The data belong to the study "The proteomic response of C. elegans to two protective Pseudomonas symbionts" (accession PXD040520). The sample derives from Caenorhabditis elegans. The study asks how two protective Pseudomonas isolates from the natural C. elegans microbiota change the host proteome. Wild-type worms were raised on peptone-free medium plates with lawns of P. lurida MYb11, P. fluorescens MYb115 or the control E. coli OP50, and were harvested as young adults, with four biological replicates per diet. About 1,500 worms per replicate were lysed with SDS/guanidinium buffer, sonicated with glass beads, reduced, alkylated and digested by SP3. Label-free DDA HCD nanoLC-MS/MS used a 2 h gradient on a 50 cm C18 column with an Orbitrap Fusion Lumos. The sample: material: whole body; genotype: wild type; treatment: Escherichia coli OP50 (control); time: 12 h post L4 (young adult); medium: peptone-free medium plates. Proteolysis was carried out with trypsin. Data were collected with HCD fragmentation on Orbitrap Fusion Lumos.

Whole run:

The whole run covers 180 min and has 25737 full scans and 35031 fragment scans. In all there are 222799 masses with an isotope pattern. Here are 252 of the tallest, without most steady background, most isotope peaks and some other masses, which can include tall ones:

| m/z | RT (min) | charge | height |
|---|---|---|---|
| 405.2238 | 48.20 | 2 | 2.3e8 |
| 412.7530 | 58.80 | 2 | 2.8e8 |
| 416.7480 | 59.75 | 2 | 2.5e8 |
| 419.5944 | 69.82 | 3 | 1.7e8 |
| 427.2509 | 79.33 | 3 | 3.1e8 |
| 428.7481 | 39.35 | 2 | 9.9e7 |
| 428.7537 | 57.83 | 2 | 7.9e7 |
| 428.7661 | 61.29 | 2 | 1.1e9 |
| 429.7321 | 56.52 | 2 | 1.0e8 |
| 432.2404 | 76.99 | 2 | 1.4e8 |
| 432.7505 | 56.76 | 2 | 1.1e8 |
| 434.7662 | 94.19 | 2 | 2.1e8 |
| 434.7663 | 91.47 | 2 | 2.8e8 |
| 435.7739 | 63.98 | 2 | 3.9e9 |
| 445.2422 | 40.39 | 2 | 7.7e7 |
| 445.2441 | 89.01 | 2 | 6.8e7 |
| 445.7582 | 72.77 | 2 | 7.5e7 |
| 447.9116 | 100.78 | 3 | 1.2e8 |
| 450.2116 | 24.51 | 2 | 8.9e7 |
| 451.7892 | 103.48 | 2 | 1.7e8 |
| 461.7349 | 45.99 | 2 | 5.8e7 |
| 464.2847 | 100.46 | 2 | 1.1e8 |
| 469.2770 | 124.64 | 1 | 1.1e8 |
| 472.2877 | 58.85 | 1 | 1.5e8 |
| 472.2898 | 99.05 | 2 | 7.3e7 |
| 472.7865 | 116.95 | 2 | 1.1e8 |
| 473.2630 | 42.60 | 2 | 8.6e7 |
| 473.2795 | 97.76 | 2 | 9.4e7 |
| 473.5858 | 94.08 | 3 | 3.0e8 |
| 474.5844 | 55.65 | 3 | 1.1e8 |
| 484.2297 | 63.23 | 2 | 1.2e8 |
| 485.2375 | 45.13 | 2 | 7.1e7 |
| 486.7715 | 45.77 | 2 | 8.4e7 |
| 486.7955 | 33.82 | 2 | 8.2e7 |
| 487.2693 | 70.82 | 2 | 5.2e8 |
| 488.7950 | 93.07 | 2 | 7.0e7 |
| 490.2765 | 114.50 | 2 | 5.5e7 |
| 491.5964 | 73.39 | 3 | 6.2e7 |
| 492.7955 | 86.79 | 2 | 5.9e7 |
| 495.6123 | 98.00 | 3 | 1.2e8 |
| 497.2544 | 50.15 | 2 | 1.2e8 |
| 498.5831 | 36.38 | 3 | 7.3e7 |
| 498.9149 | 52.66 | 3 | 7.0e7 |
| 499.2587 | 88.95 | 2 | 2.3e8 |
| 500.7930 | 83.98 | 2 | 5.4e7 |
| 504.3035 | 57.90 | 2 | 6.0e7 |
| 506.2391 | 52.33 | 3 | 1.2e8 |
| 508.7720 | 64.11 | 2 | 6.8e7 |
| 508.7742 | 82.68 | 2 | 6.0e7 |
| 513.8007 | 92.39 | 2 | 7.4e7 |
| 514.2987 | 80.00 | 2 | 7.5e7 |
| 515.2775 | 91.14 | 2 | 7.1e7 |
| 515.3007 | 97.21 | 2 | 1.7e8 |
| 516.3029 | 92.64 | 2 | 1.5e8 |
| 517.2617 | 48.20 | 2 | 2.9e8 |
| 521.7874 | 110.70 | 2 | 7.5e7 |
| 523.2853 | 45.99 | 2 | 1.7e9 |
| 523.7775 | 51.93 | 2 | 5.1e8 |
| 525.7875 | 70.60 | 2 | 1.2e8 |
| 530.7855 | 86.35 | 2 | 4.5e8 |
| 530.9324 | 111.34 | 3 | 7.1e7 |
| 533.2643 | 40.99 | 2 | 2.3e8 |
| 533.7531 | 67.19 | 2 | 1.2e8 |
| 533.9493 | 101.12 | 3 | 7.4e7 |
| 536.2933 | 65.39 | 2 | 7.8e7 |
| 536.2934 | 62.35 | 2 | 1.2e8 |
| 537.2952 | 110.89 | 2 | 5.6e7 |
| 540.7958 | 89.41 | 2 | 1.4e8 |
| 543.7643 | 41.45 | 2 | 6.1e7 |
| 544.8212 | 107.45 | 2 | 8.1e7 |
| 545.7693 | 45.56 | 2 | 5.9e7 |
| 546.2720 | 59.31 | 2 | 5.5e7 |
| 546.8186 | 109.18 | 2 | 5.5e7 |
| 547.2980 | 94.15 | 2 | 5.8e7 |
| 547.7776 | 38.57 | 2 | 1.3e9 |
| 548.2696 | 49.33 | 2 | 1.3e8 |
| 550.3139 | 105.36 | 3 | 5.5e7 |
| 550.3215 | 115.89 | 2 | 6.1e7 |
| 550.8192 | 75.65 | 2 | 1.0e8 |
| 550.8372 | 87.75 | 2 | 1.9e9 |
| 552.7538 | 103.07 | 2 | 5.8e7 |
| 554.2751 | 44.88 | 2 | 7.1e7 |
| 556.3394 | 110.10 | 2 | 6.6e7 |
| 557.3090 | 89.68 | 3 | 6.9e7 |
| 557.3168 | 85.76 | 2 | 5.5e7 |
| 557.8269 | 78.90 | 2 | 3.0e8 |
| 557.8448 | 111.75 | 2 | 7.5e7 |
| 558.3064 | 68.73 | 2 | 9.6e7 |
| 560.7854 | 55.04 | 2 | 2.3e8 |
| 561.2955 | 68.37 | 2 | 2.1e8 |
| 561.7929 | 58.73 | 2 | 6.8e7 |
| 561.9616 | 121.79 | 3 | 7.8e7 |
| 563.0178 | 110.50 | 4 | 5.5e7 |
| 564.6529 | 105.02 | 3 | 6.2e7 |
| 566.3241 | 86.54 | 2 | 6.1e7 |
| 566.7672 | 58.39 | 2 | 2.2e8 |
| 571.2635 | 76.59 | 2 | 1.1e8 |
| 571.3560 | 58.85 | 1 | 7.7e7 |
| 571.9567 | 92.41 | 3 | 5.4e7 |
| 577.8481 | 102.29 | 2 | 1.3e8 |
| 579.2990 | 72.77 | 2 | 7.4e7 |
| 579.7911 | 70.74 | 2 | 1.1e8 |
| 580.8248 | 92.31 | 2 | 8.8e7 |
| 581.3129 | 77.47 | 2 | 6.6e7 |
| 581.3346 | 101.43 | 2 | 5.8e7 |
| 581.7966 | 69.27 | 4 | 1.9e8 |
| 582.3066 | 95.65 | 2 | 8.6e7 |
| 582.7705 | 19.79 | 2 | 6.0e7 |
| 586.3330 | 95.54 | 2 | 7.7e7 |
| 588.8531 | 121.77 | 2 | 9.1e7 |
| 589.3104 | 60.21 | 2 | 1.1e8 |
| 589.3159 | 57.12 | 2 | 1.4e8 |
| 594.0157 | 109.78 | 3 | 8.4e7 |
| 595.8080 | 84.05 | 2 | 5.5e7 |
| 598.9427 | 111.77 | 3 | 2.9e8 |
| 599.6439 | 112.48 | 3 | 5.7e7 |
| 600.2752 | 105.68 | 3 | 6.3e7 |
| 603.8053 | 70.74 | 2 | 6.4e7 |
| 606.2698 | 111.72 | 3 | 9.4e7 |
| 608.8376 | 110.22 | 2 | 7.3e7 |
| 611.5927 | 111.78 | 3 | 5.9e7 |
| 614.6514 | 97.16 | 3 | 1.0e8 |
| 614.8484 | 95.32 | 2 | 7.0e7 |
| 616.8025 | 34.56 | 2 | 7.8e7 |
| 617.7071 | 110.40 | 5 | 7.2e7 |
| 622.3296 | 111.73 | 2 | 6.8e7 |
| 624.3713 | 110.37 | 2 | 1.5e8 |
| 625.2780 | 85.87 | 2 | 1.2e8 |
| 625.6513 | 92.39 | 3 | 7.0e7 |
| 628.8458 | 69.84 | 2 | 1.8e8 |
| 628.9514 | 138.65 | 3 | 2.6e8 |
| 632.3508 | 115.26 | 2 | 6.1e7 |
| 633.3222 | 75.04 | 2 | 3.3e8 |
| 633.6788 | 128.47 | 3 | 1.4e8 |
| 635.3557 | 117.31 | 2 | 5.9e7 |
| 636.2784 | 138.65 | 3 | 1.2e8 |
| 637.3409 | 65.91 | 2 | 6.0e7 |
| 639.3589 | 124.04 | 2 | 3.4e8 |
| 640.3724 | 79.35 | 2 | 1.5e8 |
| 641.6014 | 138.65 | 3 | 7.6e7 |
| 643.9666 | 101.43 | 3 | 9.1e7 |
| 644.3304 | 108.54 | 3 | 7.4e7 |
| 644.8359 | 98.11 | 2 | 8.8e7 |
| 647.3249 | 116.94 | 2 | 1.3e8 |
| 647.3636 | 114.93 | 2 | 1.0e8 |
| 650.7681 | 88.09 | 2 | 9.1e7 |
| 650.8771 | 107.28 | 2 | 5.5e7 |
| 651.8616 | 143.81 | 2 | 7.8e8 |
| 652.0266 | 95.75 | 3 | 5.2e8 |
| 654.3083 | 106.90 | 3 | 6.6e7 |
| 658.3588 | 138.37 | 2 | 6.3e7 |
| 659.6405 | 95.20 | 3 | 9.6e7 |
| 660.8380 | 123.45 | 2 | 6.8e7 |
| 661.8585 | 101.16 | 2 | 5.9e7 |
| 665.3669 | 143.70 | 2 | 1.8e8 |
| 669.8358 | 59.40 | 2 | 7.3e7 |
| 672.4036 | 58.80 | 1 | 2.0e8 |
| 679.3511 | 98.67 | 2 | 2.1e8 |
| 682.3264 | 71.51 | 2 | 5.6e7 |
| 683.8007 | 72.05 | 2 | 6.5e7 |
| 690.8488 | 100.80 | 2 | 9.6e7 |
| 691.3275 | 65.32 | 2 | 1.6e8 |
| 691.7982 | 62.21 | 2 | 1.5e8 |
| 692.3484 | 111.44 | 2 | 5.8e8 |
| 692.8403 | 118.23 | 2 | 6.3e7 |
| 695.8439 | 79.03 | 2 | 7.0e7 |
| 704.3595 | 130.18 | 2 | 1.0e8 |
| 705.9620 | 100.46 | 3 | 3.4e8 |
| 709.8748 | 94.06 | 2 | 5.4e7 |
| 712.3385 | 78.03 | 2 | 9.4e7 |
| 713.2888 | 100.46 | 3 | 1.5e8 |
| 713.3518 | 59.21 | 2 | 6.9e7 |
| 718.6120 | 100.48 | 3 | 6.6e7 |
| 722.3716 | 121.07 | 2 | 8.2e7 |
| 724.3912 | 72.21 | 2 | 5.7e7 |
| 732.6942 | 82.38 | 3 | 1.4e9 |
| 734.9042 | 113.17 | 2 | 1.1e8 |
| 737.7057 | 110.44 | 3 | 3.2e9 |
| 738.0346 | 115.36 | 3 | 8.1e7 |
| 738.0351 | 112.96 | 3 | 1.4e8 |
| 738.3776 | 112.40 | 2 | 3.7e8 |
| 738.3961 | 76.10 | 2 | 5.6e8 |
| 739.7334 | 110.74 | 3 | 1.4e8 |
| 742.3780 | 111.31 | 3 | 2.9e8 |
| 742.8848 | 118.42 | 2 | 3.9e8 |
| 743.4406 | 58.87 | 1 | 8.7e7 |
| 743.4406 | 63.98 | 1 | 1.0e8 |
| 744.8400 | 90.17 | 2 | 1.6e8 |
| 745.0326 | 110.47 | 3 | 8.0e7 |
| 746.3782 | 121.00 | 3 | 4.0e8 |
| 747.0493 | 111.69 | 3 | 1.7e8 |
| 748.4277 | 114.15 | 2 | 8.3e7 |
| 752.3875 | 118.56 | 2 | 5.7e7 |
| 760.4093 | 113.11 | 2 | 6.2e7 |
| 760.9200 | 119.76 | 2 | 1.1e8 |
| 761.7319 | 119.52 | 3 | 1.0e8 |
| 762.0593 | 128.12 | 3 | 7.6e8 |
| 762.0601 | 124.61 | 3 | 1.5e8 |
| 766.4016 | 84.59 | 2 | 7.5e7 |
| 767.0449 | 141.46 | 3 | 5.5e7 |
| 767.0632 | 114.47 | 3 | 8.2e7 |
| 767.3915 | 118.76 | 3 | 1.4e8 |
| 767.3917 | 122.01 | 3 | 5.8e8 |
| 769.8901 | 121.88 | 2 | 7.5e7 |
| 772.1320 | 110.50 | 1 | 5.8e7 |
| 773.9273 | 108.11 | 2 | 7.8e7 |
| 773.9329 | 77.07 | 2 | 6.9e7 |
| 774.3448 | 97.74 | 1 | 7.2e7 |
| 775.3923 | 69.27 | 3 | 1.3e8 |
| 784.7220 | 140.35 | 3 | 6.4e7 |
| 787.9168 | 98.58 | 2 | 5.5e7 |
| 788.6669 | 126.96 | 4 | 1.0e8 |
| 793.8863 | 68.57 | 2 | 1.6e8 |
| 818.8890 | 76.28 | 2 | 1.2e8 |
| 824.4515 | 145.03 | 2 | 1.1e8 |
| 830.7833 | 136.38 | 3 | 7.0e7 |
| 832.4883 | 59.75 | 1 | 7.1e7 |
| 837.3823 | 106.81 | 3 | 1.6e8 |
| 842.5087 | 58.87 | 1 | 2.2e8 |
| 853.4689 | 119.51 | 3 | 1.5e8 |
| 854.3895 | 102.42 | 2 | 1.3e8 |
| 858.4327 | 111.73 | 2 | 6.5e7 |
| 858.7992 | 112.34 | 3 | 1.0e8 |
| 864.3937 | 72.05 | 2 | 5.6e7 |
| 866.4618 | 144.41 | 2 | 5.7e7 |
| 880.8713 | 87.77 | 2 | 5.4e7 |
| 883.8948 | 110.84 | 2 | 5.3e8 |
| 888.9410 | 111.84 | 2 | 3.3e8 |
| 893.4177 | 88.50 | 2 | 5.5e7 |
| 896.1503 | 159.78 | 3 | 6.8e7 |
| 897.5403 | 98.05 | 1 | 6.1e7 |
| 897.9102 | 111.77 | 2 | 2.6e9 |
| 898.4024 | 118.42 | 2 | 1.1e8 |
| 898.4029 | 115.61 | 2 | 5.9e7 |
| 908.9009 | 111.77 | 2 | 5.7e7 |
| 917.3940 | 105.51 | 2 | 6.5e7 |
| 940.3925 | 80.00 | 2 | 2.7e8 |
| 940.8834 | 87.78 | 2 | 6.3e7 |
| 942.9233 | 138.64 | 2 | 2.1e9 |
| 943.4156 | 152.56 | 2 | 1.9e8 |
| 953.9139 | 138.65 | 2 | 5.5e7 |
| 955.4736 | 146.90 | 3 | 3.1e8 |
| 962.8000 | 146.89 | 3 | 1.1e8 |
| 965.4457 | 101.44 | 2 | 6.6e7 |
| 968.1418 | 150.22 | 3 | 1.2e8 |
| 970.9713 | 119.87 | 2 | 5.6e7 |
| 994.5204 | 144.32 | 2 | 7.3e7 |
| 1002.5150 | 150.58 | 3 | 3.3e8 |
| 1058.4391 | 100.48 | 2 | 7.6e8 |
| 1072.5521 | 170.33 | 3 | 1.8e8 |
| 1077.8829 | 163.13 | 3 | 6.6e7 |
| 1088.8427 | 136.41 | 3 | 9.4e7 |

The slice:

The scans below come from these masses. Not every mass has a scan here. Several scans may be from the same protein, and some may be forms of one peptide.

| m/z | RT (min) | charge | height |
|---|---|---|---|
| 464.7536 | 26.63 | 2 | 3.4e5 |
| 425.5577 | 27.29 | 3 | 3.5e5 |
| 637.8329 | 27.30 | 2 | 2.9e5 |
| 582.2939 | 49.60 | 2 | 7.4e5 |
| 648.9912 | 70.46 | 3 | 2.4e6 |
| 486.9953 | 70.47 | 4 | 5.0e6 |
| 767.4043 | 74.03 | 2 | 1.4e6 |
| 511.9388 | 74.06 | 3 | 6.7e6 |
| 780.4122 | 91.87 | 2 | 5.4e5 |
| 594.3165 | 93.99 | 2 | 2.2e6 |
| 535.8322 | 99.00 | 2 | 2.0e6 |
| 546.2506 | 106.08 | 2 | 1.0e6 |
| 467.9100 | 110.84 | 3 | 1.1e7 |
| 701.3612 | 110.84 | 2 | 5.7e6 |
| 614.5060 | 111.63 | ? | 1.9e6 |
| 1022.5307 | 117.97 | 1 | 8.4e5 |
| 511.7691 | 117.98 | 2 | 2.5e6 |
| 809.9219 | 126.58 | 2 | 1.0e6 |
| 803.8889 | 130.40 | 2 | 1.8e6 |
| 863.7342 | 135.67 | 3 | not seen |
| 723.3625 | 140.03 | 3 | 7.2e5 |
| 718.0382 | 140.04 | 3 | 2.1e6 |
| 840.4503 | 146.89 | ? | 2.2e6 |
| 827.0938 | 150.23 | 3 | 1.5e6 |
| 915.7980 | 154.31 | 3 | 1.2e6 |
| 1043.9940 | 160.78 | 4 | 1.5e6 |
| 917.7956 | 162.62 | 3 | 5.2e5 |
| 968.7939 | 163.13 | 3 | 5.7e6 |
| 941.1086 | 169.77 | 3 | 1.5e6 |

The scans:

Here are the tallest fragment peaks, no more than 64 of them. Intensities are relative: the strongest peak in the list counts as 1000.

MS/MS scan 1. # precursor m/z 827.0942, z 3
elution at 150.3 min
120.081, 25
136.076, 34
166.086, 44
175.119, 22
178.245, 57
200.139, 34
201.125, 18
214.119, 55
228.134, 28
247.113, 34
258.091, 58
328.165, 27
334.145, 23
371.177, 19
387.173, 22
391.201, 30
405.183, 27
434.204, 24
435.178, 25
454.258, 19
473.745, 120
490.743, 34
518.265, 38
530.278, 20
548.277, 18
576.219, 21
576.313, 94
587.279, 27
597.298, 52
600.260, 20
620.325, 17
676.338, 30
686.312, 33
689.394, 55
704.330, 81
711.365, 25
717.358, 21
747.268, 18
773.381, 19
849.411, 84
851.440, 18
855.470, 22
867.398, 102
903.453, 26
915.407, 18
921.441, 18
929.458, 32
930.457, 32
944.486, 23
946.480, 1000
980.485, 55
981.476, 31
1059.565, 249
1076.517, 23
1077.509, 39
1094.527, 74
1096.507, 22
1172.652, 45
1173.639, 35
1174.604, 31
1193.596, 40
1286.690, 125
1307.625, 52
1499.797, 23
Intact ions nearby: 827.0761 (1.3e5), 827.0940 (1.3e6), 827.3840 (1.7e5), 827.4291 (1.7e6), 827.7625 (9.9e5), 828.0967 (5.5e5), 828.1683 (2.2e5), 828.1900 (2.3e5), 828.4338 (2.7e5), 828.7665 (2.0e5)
Marked peaks:
y1 175.119
y6 576.313
y7 689.394
y8 849.411
y9 946.480
y9++ 473.745
y10 1059.565
y10++ 530.278
y11 1172.652
y12 1286.690
y14 1499.797
b2 247.113
b3 334.145
b4 405.183
b5 518.265
b7 704.330
b8 867.398
b9 980.485
b10 1094.527
b11 1193.596
b12 1307.625
y9-NH3 929.458
y17-NH3++ 944.486
b4-H2O 387.173
b7-H2O 686.312
b10-H2O 1076.517
b10-NH3 1077.509
a7 676.338
int LN-CO 200.139
int NV 214.119
int LN 228.134
int PC[+57.0215] 258.091
int NVN 328.165
int LPC[+57.0215] 371.177
int YLN 391.201
immonium Y 136.076
y9-NH3 isotope 930.457
Best candidate: VM[+15.9949]SALGEYLNVNILPC[+57.0215]IGGTSVR 99%
Source protein: Eukaryotic initiation factor 4A (inf-1, P27639)

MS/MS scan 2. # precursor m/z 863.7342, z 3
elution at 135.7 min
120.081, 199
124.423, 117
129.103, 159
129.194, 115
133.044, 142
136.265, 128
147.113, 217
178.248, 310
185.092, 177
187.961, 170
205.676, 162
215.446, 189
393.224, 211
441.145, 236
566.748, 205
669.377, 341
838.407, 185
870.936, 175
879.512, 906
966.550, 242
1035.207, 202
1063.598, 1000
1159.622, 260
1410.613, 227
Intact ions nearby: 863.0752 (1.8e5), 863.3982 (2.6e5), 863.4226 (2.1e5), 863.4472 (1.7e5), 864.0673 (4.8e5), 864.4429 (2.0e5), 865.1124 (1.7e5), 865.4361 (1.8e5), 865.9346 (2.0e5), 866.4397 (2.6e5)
Marked peaks:
y3 393.224
y5 669.377
y7 879.512
y8 966.550
y9 1063.598
y10-H2O 1159.622
int PS 185.092
immonium F 120.081
immonium C(cam) 133.044
Best candidate: FTLTQC[+57.0215]NTDNC[+57.0215]GNPSPIYIAFR 60%
Source protein: Microsomal triglyceride transfer protein homolog (dsc-4, G5ECG7), if the peptide is right

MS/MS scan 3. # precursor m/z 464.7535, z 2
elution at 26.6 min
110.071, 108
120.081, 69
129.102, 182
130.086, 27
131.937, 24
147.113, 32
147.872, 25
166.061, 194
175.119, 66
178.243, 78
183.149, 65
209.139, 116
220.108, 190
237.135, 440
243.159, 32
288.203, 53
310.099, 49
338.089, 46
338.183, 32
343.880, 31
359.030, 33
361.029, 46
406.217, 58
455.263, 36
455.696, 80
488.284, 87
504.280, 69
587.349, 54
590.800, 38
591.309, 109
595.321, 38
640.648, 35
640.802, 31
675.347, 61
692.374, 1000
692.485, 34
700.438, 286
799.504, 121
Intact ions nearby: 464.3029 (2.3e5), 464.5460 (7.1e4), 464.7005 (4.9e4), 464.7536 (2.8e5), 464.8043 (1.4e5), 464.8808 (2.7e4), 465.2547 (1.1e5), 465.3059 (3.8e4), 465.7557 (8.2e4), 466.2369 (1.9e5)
Marked peaks:
y1 175.119
y2 338.183
y5 595.321
y6 692.374
b2 237.135
y6-NH3 675.347
y7-H2O++ 406.217
a2 209.139
immonium H 110.071
Best candidate: VHPGVTYR 65%
Source protein: Microsomal triglyceride transfer protein homolog (dsc-4, G5ECG7), if the peptide is right
Probable co-eluting peptide: KVLVQNVK [z=2] - y1 147.113, y4 488.284, y5 587.349, y6 700.438, y7 799.504

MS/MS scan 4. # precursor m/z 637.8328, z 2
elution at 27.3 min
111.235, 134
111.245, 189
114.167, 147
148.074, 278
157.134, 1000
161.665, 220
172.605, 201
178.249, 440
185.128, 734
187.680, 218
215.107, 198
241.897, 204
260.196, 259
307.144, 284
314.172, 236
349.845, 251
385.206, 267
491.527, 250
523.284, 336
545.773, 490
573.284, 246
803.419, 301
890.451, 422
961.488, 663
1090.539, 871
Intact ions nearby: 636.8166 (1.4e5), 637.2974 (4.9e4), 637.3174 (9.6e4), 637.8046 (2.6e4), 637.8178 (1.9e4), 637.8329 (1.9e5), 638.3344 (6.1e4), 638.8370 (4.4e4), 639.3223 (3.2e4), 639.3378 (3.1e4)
Marked peaks:
y2 260.196
y7 803.419
y8 890.451
y9 961.488
y10 1090.539
y10++ 545.773
b2 185.128
b3 314.172
b4 385.206
a2 157.134
Best candidate: AIEASGNKDELK 90%
Source protein: Microsomal triglyceride transfer protein homolog (dsc-4, G5ECG7)

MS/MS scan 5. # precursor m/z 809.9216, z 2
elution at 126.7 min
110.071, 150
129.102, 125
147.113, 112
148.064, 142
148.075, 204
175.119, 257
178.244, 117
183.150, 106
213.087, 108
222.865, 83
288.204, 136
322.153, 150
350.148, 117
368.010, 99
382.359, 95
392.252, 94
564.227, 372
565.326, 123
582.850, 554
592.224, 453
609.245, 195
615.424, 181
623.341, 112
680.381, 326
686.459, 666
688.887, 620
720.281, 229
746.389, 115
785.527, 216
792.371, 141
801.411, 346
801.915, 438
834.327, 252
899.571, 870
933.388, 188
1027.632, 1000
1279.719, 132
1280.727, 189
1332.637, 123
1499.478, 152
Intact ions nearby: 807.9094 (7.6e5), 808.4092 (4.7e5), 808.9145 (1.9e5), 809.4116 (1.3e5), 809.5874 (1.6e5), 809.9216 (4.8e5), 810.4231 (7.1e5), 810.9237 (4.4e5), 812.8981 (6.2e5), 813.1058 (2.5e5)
Marked peaks:
y1 175.119
y2 288.204
y5 615.424
y6 686.459
y7 785.527
y8 899.571
y9 1027.632
y10++ 582.850
y11 1279.719
y12++ 688.887
b5 592.224
b6 720.281
b7 834.327
b8 933.388
y12-NH3++ 680.381
a5 564.227
p-NH3++ 801.411
int PD 213.087
int PDH 350.148
immonium H 110.071
p-NH3++ isotope 801.915
y11 isotope 1280.727
Best candidate: C[+39.9949]VPDHQNVATLILR 75%
Source protein: Microsomal triglyceride transfer protein homolog (dsc-4, G5ECG7), if the peptide is right

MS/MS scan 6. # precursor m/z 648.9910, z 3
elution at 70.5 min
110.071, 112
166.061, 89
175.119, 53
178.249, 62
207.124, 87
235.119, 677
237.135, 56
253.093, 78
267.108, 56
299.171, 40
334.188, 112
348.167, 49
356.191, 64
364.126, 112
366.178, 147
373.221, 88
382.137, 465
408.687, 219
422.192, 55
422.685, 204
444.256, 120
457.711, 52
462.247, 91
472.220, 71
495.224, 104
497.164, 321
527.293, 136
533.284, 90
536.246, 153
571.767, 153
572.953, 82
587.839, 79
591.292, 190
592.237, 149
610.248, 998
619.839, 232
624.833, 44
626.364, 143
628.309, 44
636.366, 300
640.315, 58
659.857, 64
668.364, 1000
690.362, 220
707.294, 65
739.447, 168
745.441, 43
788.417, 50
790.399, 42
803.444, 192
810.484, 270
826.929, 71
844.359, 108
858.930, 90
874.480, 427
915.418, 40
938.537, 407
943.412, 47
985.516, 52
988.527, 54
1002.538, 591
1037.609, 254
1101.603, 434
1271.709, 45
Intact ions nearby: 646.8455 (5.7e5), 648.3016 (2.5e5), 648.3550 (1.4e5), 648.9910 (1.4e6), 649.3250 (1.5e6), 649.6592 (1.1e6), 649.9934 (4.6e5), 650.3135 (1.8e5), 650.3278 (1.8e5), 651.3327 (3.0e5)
Marked peaks:
y1 175.119
y3 373.221
y4 444.256
y5 591.292
y6 690.362
y7 803.444
y8 874.480
y9 1002.538
y10 1101.603
y11++ 619.839
y12++ 668.364
y14++ 790.399
y15++ 858.930
y15+++ 572.953
b3 366.178
b4 495.224
b5 610.248
b6 707.294
b7 844.359
b7++ 422.685
b8++ 472.220
b9++ 536.246
b10++ 571.767
b11++ 628.309
y3-NH3 356.191
y5-CH4SO 527.293
y6-CH4SO 626.364
y7-CH4SO 739.447
y8-CH4SO 810.484
y9-CH4SO 938.537
y9-NH3 985.516
y10-CH4SO 1037.609
y11-CH4SO++ 587.839
y12-CH4SO++ 636.366
y12-NH3++ 659.857
y15-CH4SO++ 826.929
b3-H2O 348.167
b5-H2O 592.237
int PH-CO 207.124
int PH 235.119
int HV 237.135
int DH 253.093
int HE 267.108
int VQA 299.171
int PHV 334.188
int DHE-H2O 364.126
int DHE 382.137
int PHVQ 462.247
int DHED 497.164
int PHVQA 533.284
immonium H 110.071
Best candidate: IDHEDPHVQALVM[+15.9949]APTR 99%
Source protein: Eukaryotic initiation factor 4A (inf-1, P27639)

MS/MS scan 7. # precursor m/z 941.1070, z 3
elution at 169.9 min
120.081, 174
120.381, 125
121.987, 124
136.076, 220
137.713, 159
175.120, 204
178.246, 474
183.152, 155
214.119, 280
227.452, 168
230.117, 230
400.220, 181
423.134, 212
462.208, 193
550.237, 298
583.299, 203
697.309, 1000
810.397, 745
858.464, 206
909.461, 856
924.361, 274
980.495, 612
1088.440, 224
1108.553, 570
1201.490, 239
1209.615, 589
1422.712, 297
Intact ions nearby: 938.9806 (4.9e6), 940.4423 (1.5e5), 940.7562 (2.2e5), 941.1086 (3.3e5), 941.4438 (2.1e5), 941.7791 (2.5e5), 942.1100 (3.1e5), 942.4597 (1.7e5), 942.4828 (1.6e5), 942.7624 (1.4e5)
Marked peaks:
y1 175.120
y4 550.237
y5 697.309
y6 810.397
y7 909.461
y8 980.495
y9 1108.553
y10 1209.615
y12 1422.712
b3 423.134
b7 924.361
int NV 214.119
int VTQA 400.220
immonium F 120.081
immonium Y 136.076
Best candidate: FDC[+57.0215]LC[+57.0215]DLYNVVNVTQAVIFC[+57.0215]NTR 99%
Source protein: Eukaryotic initiation factor 4A (inf-1, P27639)

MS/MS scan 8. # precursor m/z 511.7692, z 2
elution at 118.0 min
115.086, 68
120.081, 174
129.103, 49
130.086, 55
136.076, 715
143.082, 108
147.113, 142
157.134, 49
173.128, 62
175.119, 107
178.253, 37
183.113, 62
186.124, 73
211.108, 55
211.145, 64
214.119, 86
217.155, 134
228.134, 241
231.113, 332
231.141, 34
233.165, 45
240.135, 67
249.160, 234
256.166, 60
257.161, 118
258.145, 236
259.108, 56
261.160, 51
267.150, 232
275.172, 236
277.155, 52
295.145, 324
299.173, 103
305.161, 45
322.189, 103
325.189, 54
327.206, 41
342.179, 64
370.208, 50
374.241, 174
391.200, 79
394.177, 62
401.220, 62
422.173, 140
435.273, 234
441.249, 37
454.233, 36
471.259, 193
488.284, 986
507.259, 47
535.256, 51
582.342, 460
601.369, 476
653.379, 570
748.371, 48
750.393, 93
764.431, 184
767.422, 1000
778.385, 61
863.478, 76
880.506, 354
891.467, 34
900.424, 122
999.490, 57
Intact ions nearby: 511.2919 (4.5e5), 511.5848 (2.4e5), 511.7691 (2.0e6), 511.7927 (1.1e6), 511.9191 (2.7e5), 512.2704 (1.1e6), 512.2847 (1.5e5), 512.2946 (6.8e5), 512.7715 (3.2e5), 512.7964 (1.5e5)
Marked peaks:
y1 147.113
y2 275.172
y3 374.241
y4 488.284
y5 601.369
y6 764.431
b2 259.108
b3 422.173
b4 535.256
b6 748.371
y1-H2O 129.103
y1-NH3 130.086
y2-H2O 257.161
y2-NH3 258.145
y4-NH3 471.259
a2 231.113
a3 394.177
a4 507.259
int NV-CO 186.124
int NV 214.119
int IN 228.134
int YI-CO 249.160
int YI 277.155
int INV 327.206
int NVQ 342.179
int YIN 391.200
immonium F 120.081
immonium Y 136.076
Best candidate: [-17.0265]-QFYINVQK 99%
Source protein: Eukaryotic initiation factor 4A (inf-1, P27639)

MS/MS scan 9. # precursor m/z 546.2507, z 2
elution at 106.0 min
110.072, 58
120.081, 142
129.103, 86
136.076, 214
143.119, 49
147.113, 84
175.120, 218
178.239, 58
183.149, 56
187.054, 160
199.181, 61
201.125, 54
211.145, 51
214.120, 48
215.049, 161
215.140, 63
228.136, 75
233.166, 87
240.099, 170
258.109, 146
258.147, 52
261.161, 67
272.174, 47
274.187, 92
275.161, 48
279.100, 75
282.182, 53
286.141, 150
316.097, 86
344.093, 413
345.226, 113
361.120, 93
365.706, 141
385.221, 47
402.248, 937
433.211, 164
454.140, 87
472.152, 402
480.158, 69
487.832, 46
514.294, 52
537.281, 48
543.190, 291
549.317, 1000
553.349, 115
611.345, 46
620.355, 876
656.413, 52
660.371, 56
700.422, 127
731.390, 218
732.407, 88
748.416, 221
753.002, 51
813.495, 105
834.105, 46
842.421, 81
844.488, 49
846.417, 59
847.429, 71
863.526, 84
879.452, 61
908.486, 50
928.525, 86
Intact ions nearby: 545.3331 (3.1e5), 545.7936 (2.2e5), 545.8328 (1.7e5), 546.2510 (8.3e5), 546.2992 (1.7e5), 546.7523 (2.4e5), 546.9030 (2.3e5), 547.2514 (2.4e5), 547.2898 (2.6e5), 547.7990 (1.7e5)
Marked peaks:
y1 175.120
y2 274.187
y3 345.226
y4 402.248
y5 549.317
y5++ 275.161
y6 620.355
y7 748.416
b2 215.049
b3 344.093
b4 472.152
b5 543.190
y4-NH3 385.221
y7-NH3 731.390
b4-H2O 454.140
a2 187.054
a3 316.097
int GAV 228.136
int EQ-H2O 240.099
int EQ 258.109
immonium F 120.081
Best candidate: C[+39.9949]AEQAFGAVR 75%
Source protein: Microsomal triglyceride transfer protein homolog (dsc-4, G5ECG7), if the peptide is right

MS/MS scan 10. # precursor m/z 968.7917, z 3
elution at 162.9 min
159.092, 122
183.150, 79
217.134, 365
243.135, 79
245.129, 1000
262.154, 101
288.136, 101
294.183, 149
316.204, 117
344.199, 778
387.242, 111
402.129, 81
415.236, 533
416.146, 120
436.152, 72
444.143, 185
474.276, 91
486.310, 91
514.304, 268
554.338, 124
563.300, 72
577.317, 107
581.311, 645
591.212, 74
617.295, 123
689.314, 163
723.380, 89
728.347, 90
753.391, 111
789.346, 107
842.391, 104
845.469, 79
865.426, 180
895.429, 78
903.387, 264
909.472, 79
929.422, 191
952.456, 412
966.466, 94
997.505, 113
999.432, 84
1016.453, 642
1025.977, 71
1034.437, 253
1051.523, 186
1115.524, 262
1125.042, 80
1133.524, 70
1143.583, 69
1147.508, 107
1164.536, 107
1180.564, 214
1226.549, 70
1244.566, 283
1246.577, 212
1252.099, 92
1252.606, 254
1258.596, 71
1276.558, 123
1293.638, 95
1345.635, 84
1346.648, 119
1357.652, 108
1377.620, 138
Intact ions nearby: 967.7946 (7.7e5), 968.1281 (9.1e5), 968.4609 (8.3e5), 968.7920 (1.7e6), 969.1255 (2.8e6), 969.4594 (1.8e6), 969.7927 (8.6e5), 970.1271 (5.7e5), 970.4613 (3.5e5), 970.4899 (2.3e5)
Marked peaks: nothing assigned
Best candidate: no confident match

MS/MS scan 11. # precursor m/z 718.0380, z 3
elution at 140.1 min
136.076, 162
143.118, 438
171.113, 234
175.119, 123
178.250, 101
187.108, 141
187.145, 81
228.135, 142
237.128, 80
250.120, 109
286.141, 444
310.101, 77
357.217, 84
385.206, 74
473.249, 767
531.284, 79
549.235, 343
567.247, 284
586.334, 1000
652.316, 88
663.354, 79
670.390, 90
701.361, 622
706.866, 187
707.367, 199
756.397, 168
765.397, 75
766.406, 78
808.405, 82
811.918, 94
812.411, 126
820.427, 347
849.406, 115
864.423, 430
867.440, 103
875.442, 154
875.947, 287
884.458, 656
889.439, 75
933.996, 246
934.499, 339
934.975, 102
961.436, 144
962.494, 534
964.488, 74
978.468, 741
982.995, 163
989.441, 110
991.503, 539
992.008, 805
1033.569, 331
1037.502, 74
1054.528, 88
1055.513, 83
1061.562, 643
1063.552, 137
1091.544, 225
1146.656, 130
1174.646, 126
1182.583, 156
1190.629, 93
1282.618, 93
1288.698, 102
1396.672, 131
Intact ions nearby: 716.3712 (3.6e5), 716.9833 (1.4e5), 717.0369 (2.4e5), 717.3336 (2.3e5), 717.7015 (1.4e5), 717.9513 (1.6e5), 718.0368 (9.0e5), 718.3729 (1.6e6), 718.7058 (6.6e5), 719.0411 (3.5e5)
Marked peaks: nothing assigned
Best candidate: no peptide assigned

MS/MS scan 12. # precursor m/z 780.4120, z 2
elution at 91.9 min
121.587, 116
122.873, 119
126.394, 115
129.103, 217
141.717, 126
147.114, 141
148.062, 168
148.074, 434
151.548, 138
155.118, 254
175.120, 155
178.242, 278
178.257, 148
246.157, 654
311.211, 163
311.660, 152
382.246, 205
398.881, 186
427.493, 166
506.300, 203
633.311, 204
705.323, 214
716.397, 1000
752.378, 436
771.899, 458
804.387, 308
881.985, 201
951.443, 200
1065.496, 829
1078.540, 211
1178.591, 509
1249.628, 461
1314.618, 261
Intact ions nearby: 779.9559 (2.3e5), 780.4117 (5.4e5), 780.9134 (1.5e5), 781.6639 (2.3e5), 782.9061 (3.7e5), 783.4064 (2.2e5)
Marked peaks:
y1 175.120
y2 246.157
y6 705.323
y7 804.387
y8 951.443
y9 1065.496
y10 1178.591
y11 1249.628
b1 155.118
b3 311.211
b4 382.246
p-NH3++ 771.899
Best candidate: [+26.0157]-KGVAINFVTENDAR 80%
Source protein: Eukaryotic initiation factor 4A (inf-1, P27639), if the peptide is right

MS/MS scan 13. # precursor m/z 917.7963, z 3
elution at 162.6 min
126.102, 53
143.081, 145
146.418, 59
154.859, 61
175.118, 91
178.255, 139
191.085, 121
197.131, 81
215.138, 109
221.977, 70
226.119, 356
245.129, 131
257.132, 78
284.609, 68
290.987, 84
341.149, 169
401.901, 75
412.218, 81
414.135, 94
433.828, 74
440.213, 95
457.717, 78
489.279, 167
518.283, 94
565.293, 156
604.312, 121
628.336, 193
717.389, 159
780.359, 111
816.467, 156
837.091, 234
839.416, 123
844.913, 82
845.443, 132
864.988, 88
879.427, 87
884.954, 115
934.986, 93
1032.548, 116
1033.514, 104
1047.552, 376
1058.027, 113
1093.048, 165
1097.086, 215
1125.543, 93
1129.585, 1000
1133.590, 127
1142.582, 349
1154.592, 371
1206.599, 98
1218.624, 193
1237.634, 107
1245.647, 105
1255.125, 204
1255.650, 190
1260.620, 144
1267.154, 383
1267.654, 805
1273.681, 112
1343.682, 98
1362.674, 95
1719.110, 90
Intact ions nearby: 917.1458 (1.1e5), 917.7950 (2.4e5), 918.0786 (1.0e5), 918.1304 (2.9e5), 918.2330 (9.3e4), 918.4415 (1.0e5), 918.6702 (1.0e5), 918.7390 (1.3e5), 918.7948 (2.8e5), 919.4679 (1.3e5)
Marked peaks: nothing assigned
Best candidate: unknown

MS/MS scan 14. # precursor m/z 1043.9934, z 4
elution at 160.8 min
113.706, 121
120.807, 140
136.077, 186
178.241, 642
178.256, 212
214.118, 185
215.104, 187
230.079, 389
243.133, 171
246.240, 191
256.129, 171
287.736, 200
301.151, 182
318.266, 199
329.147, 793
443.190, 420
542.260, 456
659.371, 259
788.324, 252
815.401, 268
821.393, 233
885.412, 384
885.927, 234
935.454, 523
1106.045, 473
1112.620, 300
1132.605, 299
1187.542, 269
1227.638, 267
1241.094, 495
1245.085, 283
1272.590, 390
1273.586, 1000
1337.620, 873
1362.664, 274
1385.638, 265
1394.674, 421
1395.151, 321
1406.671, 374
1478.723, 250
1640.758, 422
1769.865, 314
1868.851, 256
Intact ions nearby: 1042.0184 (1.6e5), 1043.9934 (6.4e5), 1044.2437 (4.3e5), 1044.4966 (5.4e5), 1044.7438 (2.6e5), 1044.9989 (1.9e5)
Marked peaks:
y5 659.371
y11 1406.671
y13 1640.758
y14++ 885.412
y18++ 1106.045
y19++ 1187.542
y22++ 1337.620
b2 230.079
b3 329.147
b4 443.190
b5 542.260
b8 815.401
b13 1272.590
b14 1385.638
a3 301.151
int VN 214.118
int DV 215.104
int IE 243.133
immonium Y 136.077
b13 isotope 1273.586
Best candidate: NDVNVSSVVDADGLIEGNYDQVVESFDDM[+15.9949]ELKEELLR picked at isotope +1 85%
Source protein: Eukaryotic initiation factor 4A (inf-1, P27639)

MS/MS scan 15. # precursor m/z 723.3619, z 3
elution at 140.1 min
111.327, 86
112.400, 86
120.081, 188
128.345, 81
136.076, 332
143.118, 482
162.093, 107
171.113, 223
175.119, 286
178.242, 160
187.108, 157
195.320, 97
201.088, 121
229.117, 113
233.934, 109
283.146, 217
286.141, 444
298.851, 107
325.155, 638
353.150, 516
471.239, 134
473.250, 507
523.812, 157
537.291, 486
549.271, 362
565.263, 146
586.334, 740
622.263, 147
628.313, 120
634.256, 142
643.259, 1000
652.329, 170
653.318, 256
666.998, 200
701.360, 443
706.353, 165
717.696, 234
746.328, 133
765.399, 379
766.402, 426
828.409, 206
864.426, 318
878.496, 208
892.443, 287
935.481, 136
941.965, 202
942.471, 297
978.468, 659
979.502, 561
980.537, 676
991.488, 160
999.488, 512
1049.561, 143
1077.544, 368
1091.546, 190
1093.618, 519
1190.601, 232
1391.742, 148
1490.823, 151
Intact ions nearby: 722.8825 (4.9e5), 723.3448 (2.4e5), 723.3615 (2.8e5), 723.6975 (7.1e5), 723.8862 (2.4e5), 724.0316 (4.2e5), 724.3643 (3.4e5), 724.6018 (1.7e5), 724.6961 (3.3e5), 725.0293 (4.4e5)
Marked peaks: nothing assigned
Best candidate: unassigned

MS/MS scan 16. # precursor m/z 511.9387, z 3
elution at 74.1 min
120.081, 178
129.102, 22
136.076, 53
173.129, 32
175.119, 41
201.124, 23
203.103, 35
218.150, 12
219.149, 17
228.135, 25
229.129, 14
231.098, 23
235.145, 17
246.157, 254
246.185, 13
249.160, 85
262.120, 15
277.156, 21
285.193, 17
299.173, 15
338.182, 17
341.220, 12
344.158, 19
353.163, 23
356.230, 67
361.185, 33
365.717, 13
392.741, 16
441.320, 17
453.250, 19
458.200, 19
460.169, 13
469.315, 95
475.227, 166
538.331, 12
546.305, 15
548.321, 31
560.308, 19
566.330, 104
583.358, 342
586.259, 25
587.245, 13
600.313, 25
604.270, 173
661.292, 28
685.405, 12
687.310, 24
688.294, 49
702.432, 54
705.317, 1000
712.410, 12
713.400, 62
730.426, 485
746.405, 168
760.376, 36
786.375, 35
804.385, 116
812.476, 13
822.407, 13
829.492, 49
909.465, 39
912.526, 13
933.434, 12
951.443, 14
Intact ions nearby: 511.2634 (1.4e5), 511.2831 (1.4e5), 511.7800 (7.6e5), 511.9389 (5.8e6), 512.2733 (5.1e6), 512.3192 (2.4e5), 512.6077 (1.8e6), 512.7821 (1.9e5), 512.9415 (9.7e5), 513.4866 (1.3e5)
Marked peaks:
y1 175.119
y2 246.157
y3 361.185
y4 475.227
y5 604.270
y6 705.317
y6++ 353.163
y7 804.385
b3 285.193
b4 356.230
b5 469.315
b6 583.358
b7 730.426
b7++ 365.717
b8 829.492
y2-NH3 229.129
y3-NH3 344.158
y4-NH3 458.200
y5-H2O 586.259
y5-NH3 587.245
y6-H2O 687.310
y6-NH3 688.294
y7-H2O 786.375
b6-NH3 566.330
b7-H2O 712.410
b7-NH3 713.400
b9-H2O 912.526
a5 441.320
a7 702.432
int VT-CO 173.129
int VT 201.124
int TE-CO 203.103
int IN 228.135
int TE 231.098
int NF 262.120
int AIN 299.173
int GVAI 341.220
int TEND 460.169
immonium F 120.081
Best candidate: KGVAINFVTENDAR 99%
Source protein: Eukaryotic initiation factor 4A (inf-1, P27639)

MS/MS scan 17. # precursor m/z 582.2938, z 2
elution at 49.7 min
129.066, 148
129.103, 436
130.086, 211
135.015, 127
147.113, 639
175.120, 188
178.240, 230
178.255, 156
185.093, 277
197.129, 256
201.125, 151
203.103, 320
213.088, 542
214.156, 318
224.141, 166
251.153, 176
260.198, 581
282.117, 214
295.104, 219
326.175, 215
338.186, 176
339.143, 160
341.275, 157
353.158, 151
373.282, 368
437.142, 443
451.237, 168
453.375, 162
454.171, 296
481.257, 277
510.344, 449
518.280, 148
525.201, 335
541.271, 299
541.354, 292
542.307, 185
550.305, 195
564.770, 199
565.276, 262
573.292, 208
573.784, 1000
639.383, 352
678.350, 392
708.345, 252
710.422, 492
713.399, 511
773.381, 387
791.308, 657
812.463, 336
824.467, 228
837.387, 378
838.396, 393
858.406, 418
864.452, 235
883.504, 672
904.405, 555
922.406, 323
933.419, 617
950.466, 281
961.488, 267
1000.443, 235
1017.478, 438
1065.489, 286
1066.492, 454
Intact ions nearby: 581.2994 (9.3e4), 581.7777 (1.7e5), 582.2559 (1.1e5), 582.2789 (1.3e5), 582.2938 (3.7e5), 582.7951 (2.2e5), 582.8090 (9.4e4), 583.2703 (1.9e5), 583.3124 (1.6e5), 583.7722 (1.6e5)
Marked peaks:
y1 147.113
y2 260.198
y3 373.282
y4 510.344
y5 639.383
y6 710.422
y7 824.467
b5 454.171
b6 525.201
b8 791.308
b9 904.405
b10 1017.478
y1-H2O 129.103
y1-NH3 130.086
b5-NH3 437.142
b10-NH3 1000.443
p-H2O++ 573.292
p-NH3++ 573.784
Best candidate: [-17.0265]-QGGNNAEHILK 99%
Source protein: Microsomal triglyceride transfer protein homolog (dsc-4, G5ECG7)

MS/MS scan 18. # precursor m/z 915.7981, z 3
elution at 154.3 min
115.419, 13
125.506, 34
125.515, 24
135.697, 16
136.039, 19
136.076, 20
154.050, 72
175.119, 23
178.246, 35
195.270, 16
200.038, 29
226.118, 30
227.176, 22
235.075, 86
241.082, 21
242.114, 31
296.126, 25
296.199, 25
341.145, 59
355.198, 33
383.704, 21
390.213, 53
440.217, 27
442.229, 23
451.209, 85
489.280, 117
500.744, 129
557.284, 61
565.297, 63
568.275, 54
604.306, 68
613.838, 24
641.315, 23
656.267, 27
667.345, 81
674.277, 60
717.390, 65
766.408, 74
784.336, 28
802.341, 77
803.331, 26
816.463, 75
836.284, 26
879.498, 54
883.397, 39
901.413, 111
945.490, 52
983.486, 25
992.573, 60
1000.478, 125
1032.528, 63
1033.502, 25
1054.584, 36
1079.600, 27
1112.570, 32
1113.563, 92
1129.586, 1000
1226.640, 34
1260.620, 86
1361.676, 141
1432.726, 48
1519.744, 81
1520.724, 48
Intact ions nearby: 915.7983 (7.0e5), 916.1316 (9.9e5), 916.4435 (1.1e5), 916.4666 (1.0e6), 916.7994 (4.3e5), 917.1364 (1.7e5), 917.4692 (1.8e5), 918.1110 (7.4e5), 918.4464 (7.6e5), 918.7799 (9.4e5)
Marked peaks:
y1 175.119
y3 390.213
y4 489.280
y5 604.306
y6 717.390
y7 816.463
y8 945.490
y9 1032.528
y10 1129.586
y10++ 565.297
y11 1260.620
y12 1361.676
y13 1432.726
y14 1519.744
b2 235.075
b6 674.277
b7 802.341
b8 901.413
b9 1000.478
b10 1113.563
b11 1226.640
y10-NH3 1112.570
b6-H2O 656.267
b7-H2O 784.336
b8-H2O 883.397
int PQ 226.118
int LL 227.176
int PQD 341.145
int PQDV 440.217
int DVQV 442.229
int PQDVQ 568.275
int PSEVLD 641.315
int PQDVQV 667.345
Best candidate: SM[+15.9949]PQDVQVVLLSATMPSEVLDVTNR 99%
Source protein: Eukaryotic initiation factor 4A (inf-1, P27639)

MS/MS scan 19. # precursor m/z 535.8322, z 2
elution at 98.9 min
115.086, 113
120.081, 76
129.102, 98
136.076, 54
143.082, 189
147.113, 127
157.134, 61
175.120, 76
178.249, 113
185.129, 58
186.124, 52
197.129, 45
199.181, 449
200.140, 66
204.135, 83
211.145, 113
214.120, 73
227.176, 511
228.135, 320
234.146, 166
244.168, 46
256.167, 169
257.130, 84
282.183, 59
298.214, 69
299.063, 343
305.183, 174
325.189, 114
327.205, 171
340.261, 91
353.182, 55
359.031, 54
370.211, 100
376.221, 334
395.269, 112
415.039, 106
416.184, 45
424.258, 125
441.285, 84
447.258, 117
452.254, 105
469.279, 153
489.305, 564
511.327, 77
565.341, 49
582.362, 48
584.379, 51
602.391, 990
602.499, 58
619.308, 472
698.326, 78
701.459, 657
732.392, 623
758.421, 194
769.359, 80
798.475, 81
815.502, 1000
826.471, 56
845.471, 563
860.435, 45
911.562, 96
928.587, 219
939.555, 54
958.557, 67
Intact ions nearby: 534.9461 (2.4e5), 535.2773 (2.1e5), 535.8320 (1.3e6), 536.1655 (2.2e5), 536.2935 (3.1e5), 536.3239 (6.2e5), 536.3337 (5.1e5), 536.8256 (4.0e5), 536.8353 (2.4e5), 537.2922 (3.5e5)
Marked peaks:
y1 147.113
y2 234.146
y3 305.183
y4 376.221
y5 489.305
y6 602.391
y7 701.459
y8 815.502
y9 928.587
b2 143.082
b3 256.167
b4 370.211
b5 469.279
b6 582.362
y1-H2O 129.102
y6-H2O 584.379
y8-NH3 798.475
y9-NH3 911.562
b4-NH3 353.182
b5-NH3 452.254
b6-NH3 565.341
a2 115.086
a5 441.285
int AL-CO 157.134
int AL 185.129
int NV-CO 186.124
int IL-CO 199.181
int LN-CO 200.140
int NV 214.120
int IL 227.176
int LN 228.135
int ILA 298.214
int LNV 327.205
Best candidate: AALNVILAASK 99%
Source protein: Microsomal triglyceride transfer protein homolog (dsc-4, G5ECG7)

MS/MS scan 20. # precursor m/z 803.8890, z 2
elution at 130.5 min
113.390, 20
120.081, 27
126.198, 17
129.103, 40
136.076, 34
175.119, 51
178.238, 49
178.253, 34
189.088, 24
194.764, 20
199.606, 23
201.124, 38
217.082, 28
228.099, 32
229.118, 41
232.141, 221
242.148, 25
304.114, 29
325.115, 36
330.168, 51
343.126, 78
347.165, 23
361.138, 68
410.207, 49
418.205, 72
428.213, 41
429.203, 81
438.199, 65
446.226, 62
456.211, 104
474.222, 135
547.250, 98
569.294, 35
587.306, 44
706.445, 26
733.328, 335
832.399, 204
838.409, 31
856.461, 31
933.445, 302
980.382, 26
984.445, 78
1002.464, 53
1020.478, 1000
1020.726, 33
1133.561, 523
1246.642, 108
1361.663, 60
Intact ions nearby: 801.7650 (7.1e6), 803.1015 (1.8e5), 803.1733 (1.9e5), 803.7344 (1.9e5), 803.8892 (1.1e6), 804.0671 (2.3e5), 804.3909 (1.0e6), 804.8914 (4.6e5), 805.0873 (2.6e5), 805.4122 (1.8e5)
Marked peaks:
y1 175.119
y2 232.141
y3 347.165
y4 418.205
y5 547.250
y6 733.328
y7 832.399
y8 933.445
y9 1020.478
y10 1133.561
y11 1246.642
y12 1361.663
b4 361.138
b5 474.222
b6 587.306
y9-H2O 1002.464
b3-H2O 228.099
b4-H2O 343.126
b5-H2O 456.211
b6-H2O 569.294
a5 446.226
int ST 189.088
int LS 201.124
int TD 217.082
int DL 229.118
int STD 304.114
int TDL 330.168
Best candidate: GSTDLLSTVWEADGR 99%
Source protein: Microsomal triglyceride transfer protein homolog (dsc-4, G5ECG7)

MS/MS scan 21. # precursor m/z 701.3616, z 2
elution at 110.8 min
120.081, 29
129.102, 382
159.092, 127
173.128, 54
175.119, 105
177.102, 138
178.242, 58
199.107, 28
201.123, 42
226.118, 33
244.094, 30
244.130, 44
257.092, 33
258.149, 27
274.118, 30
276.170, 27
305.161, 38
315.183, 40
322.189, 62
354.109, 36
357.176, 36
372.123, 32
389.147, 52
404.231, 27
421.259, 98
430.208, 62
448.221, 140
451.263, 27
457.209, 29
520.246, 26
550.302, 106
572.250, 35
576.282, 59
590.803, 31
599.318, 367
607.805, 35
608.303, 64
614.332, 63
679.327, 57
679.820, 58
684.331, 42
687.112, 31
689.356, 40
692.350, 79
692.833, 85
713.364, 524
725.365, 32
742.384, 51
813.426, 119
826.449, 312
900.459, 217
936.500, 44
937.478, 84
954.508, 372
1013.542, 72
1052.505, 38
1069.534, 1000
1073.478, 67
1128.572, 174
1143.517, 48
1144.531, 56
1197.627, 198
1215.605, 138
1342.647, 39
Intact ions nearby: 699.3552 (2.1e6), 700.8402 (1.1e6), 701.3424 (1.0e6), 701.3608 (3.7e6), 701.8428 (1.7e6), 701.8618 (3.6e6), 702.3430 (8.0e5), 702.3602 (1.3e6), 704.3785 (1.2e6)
Marked peaks:
y1 175.119
y2 322.189
y3 421.259
y4 550.302
y5 713.364
y6 826.449
y7 954.508
y8 1069.534
y9 1197.627
y9++ 599.318
b4 448.221
b5 576.282
y2-NH3 305.161
y3-NH3 404.231
y7-H2O 936.500
y7-NH3 937.478
y8-NH3 1052.505
y9-NH3++ 590.803
b3-H2O 315.183
b4-H2O 430.208
a2 177.102
int DQ 244.094
int KD 244.130
int FK 276.170
int DQI 357.176
int DQIY 520.246
immonium F 120.081
Best candidate: GFKDQIYEVFR 99%
Source protein: Eukaryotic initiation factor 4A (inf-1, P27639)

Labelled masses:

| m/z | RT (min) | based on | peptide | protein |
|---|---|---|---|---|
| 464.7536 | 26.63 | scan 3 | VHPGVTYR (uncertain) | dsc-4, if the peptide is right |
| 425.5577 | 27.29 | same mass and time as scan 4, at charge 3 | AIEASGNKDELK | dsc-4 |
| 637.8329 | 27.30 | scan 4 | AIEASGNKDELK | dsc-4 |
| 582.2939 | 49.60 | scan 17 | [-17.0265]-QGGNNAEHILK | dsc-4 |
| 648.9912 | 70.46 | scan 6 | IDHEDPHVQALVM[+15.9949]APTR | inf-1 |
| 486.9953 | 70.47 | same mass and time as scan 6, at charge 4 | IDHEDPHVQALVM[+15.9949]APTR | inf-1 |
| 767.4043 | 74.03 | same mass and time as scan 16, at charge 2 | KGVAINFVTENDAR | inf-1 |
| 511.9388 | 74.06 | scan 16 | KGVAINFVTENDAR | inf-1 |
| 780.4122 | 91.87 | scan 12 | [+26.0157]-KGVAINFVTENDAR (uncertain) | inf-1, if the peptide is right |
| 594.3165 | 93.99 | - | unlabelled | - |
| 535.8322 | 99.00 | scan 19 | AALNVILAASK | dsc-4 |
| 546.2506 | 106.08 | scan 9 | C[+39.9949]AEQAFGAVR (uncertain) | dsc-4, if the peptide is right |
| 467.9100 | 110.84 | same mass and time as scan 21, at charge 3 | GFKDQIYEVFR | inf-1 |
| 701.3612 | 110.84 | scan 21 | GFKDQIYEVFR | inf-1 |
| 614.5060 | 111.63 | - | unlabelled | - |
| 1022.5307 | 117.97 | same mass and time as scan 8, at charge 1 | [-17.0265]-QFYINVQK | inf-1 |
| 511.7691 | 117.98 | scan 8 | [-17.0265]-QFYINVQK | inf-1 |
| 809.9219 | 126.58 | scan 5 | C[+39.9949]VPDHQNVATLILR (uncertain) | dsc-4, if the peptide is right |
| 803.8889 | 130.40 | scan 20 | GSTDLLSTVWEADGR | dsc-4 |
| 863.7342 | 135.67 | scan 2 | FTLTQC[+57.0215]NTDNC[+57.0215]GNPSPIYIAFR (uncertain) | dsc-4, if the peptide is right |
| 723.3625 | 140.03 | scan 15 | unlabelled | - |
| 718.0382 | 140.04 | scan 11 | unlabelled | - |
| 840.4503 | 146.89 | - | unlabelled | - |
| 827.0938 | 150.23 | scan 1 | VM[+15.9949]SALGEYLNVNILPC[+57.0215]IGGTSVR | inf-1 |
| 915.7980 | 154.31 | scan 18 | SM[+15.9949]PQDVQVVLLSATMPSEVLDVTNR | inf-1 |
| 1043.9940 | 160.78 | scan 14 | NDVNVSSVVDADGLIEGNYDQVVESFDDM[+15.9949]ELKEELLR picked at isotope +1 | inf-1 |
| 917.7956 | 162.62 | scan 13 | unlabelled | - |
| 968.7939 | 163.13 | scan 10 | unlabelled | - |
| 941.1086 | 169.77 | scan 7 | FDC[+57.0215]LC[+57.0215]DLYNVVNVTQAVIFC[+57.0215]NTR | inf-1 |

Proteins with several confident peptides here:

- Scans 1, 6, 7, 8, 14, 16, 18 and 21: 8 peptides of Eukaryotic initiation factor 4A (inf-1, P27639). These scans cover residues 6-42, 91-107, 116-138, 187-222, 244-251, 256-278 and 365-378 of its 402 residues. Scan 12 may belong here too.
- Scans 4, 17, 19 and 20: 4 peptides of Microsomal triglyceride transfer protein homolog (dsc-4, G5ECG7). These scans cover residues 122-132, 507-517, 586-597 and 715-729 of its 892 residues. Scans 2, 3, 5 and 9 may belong here too.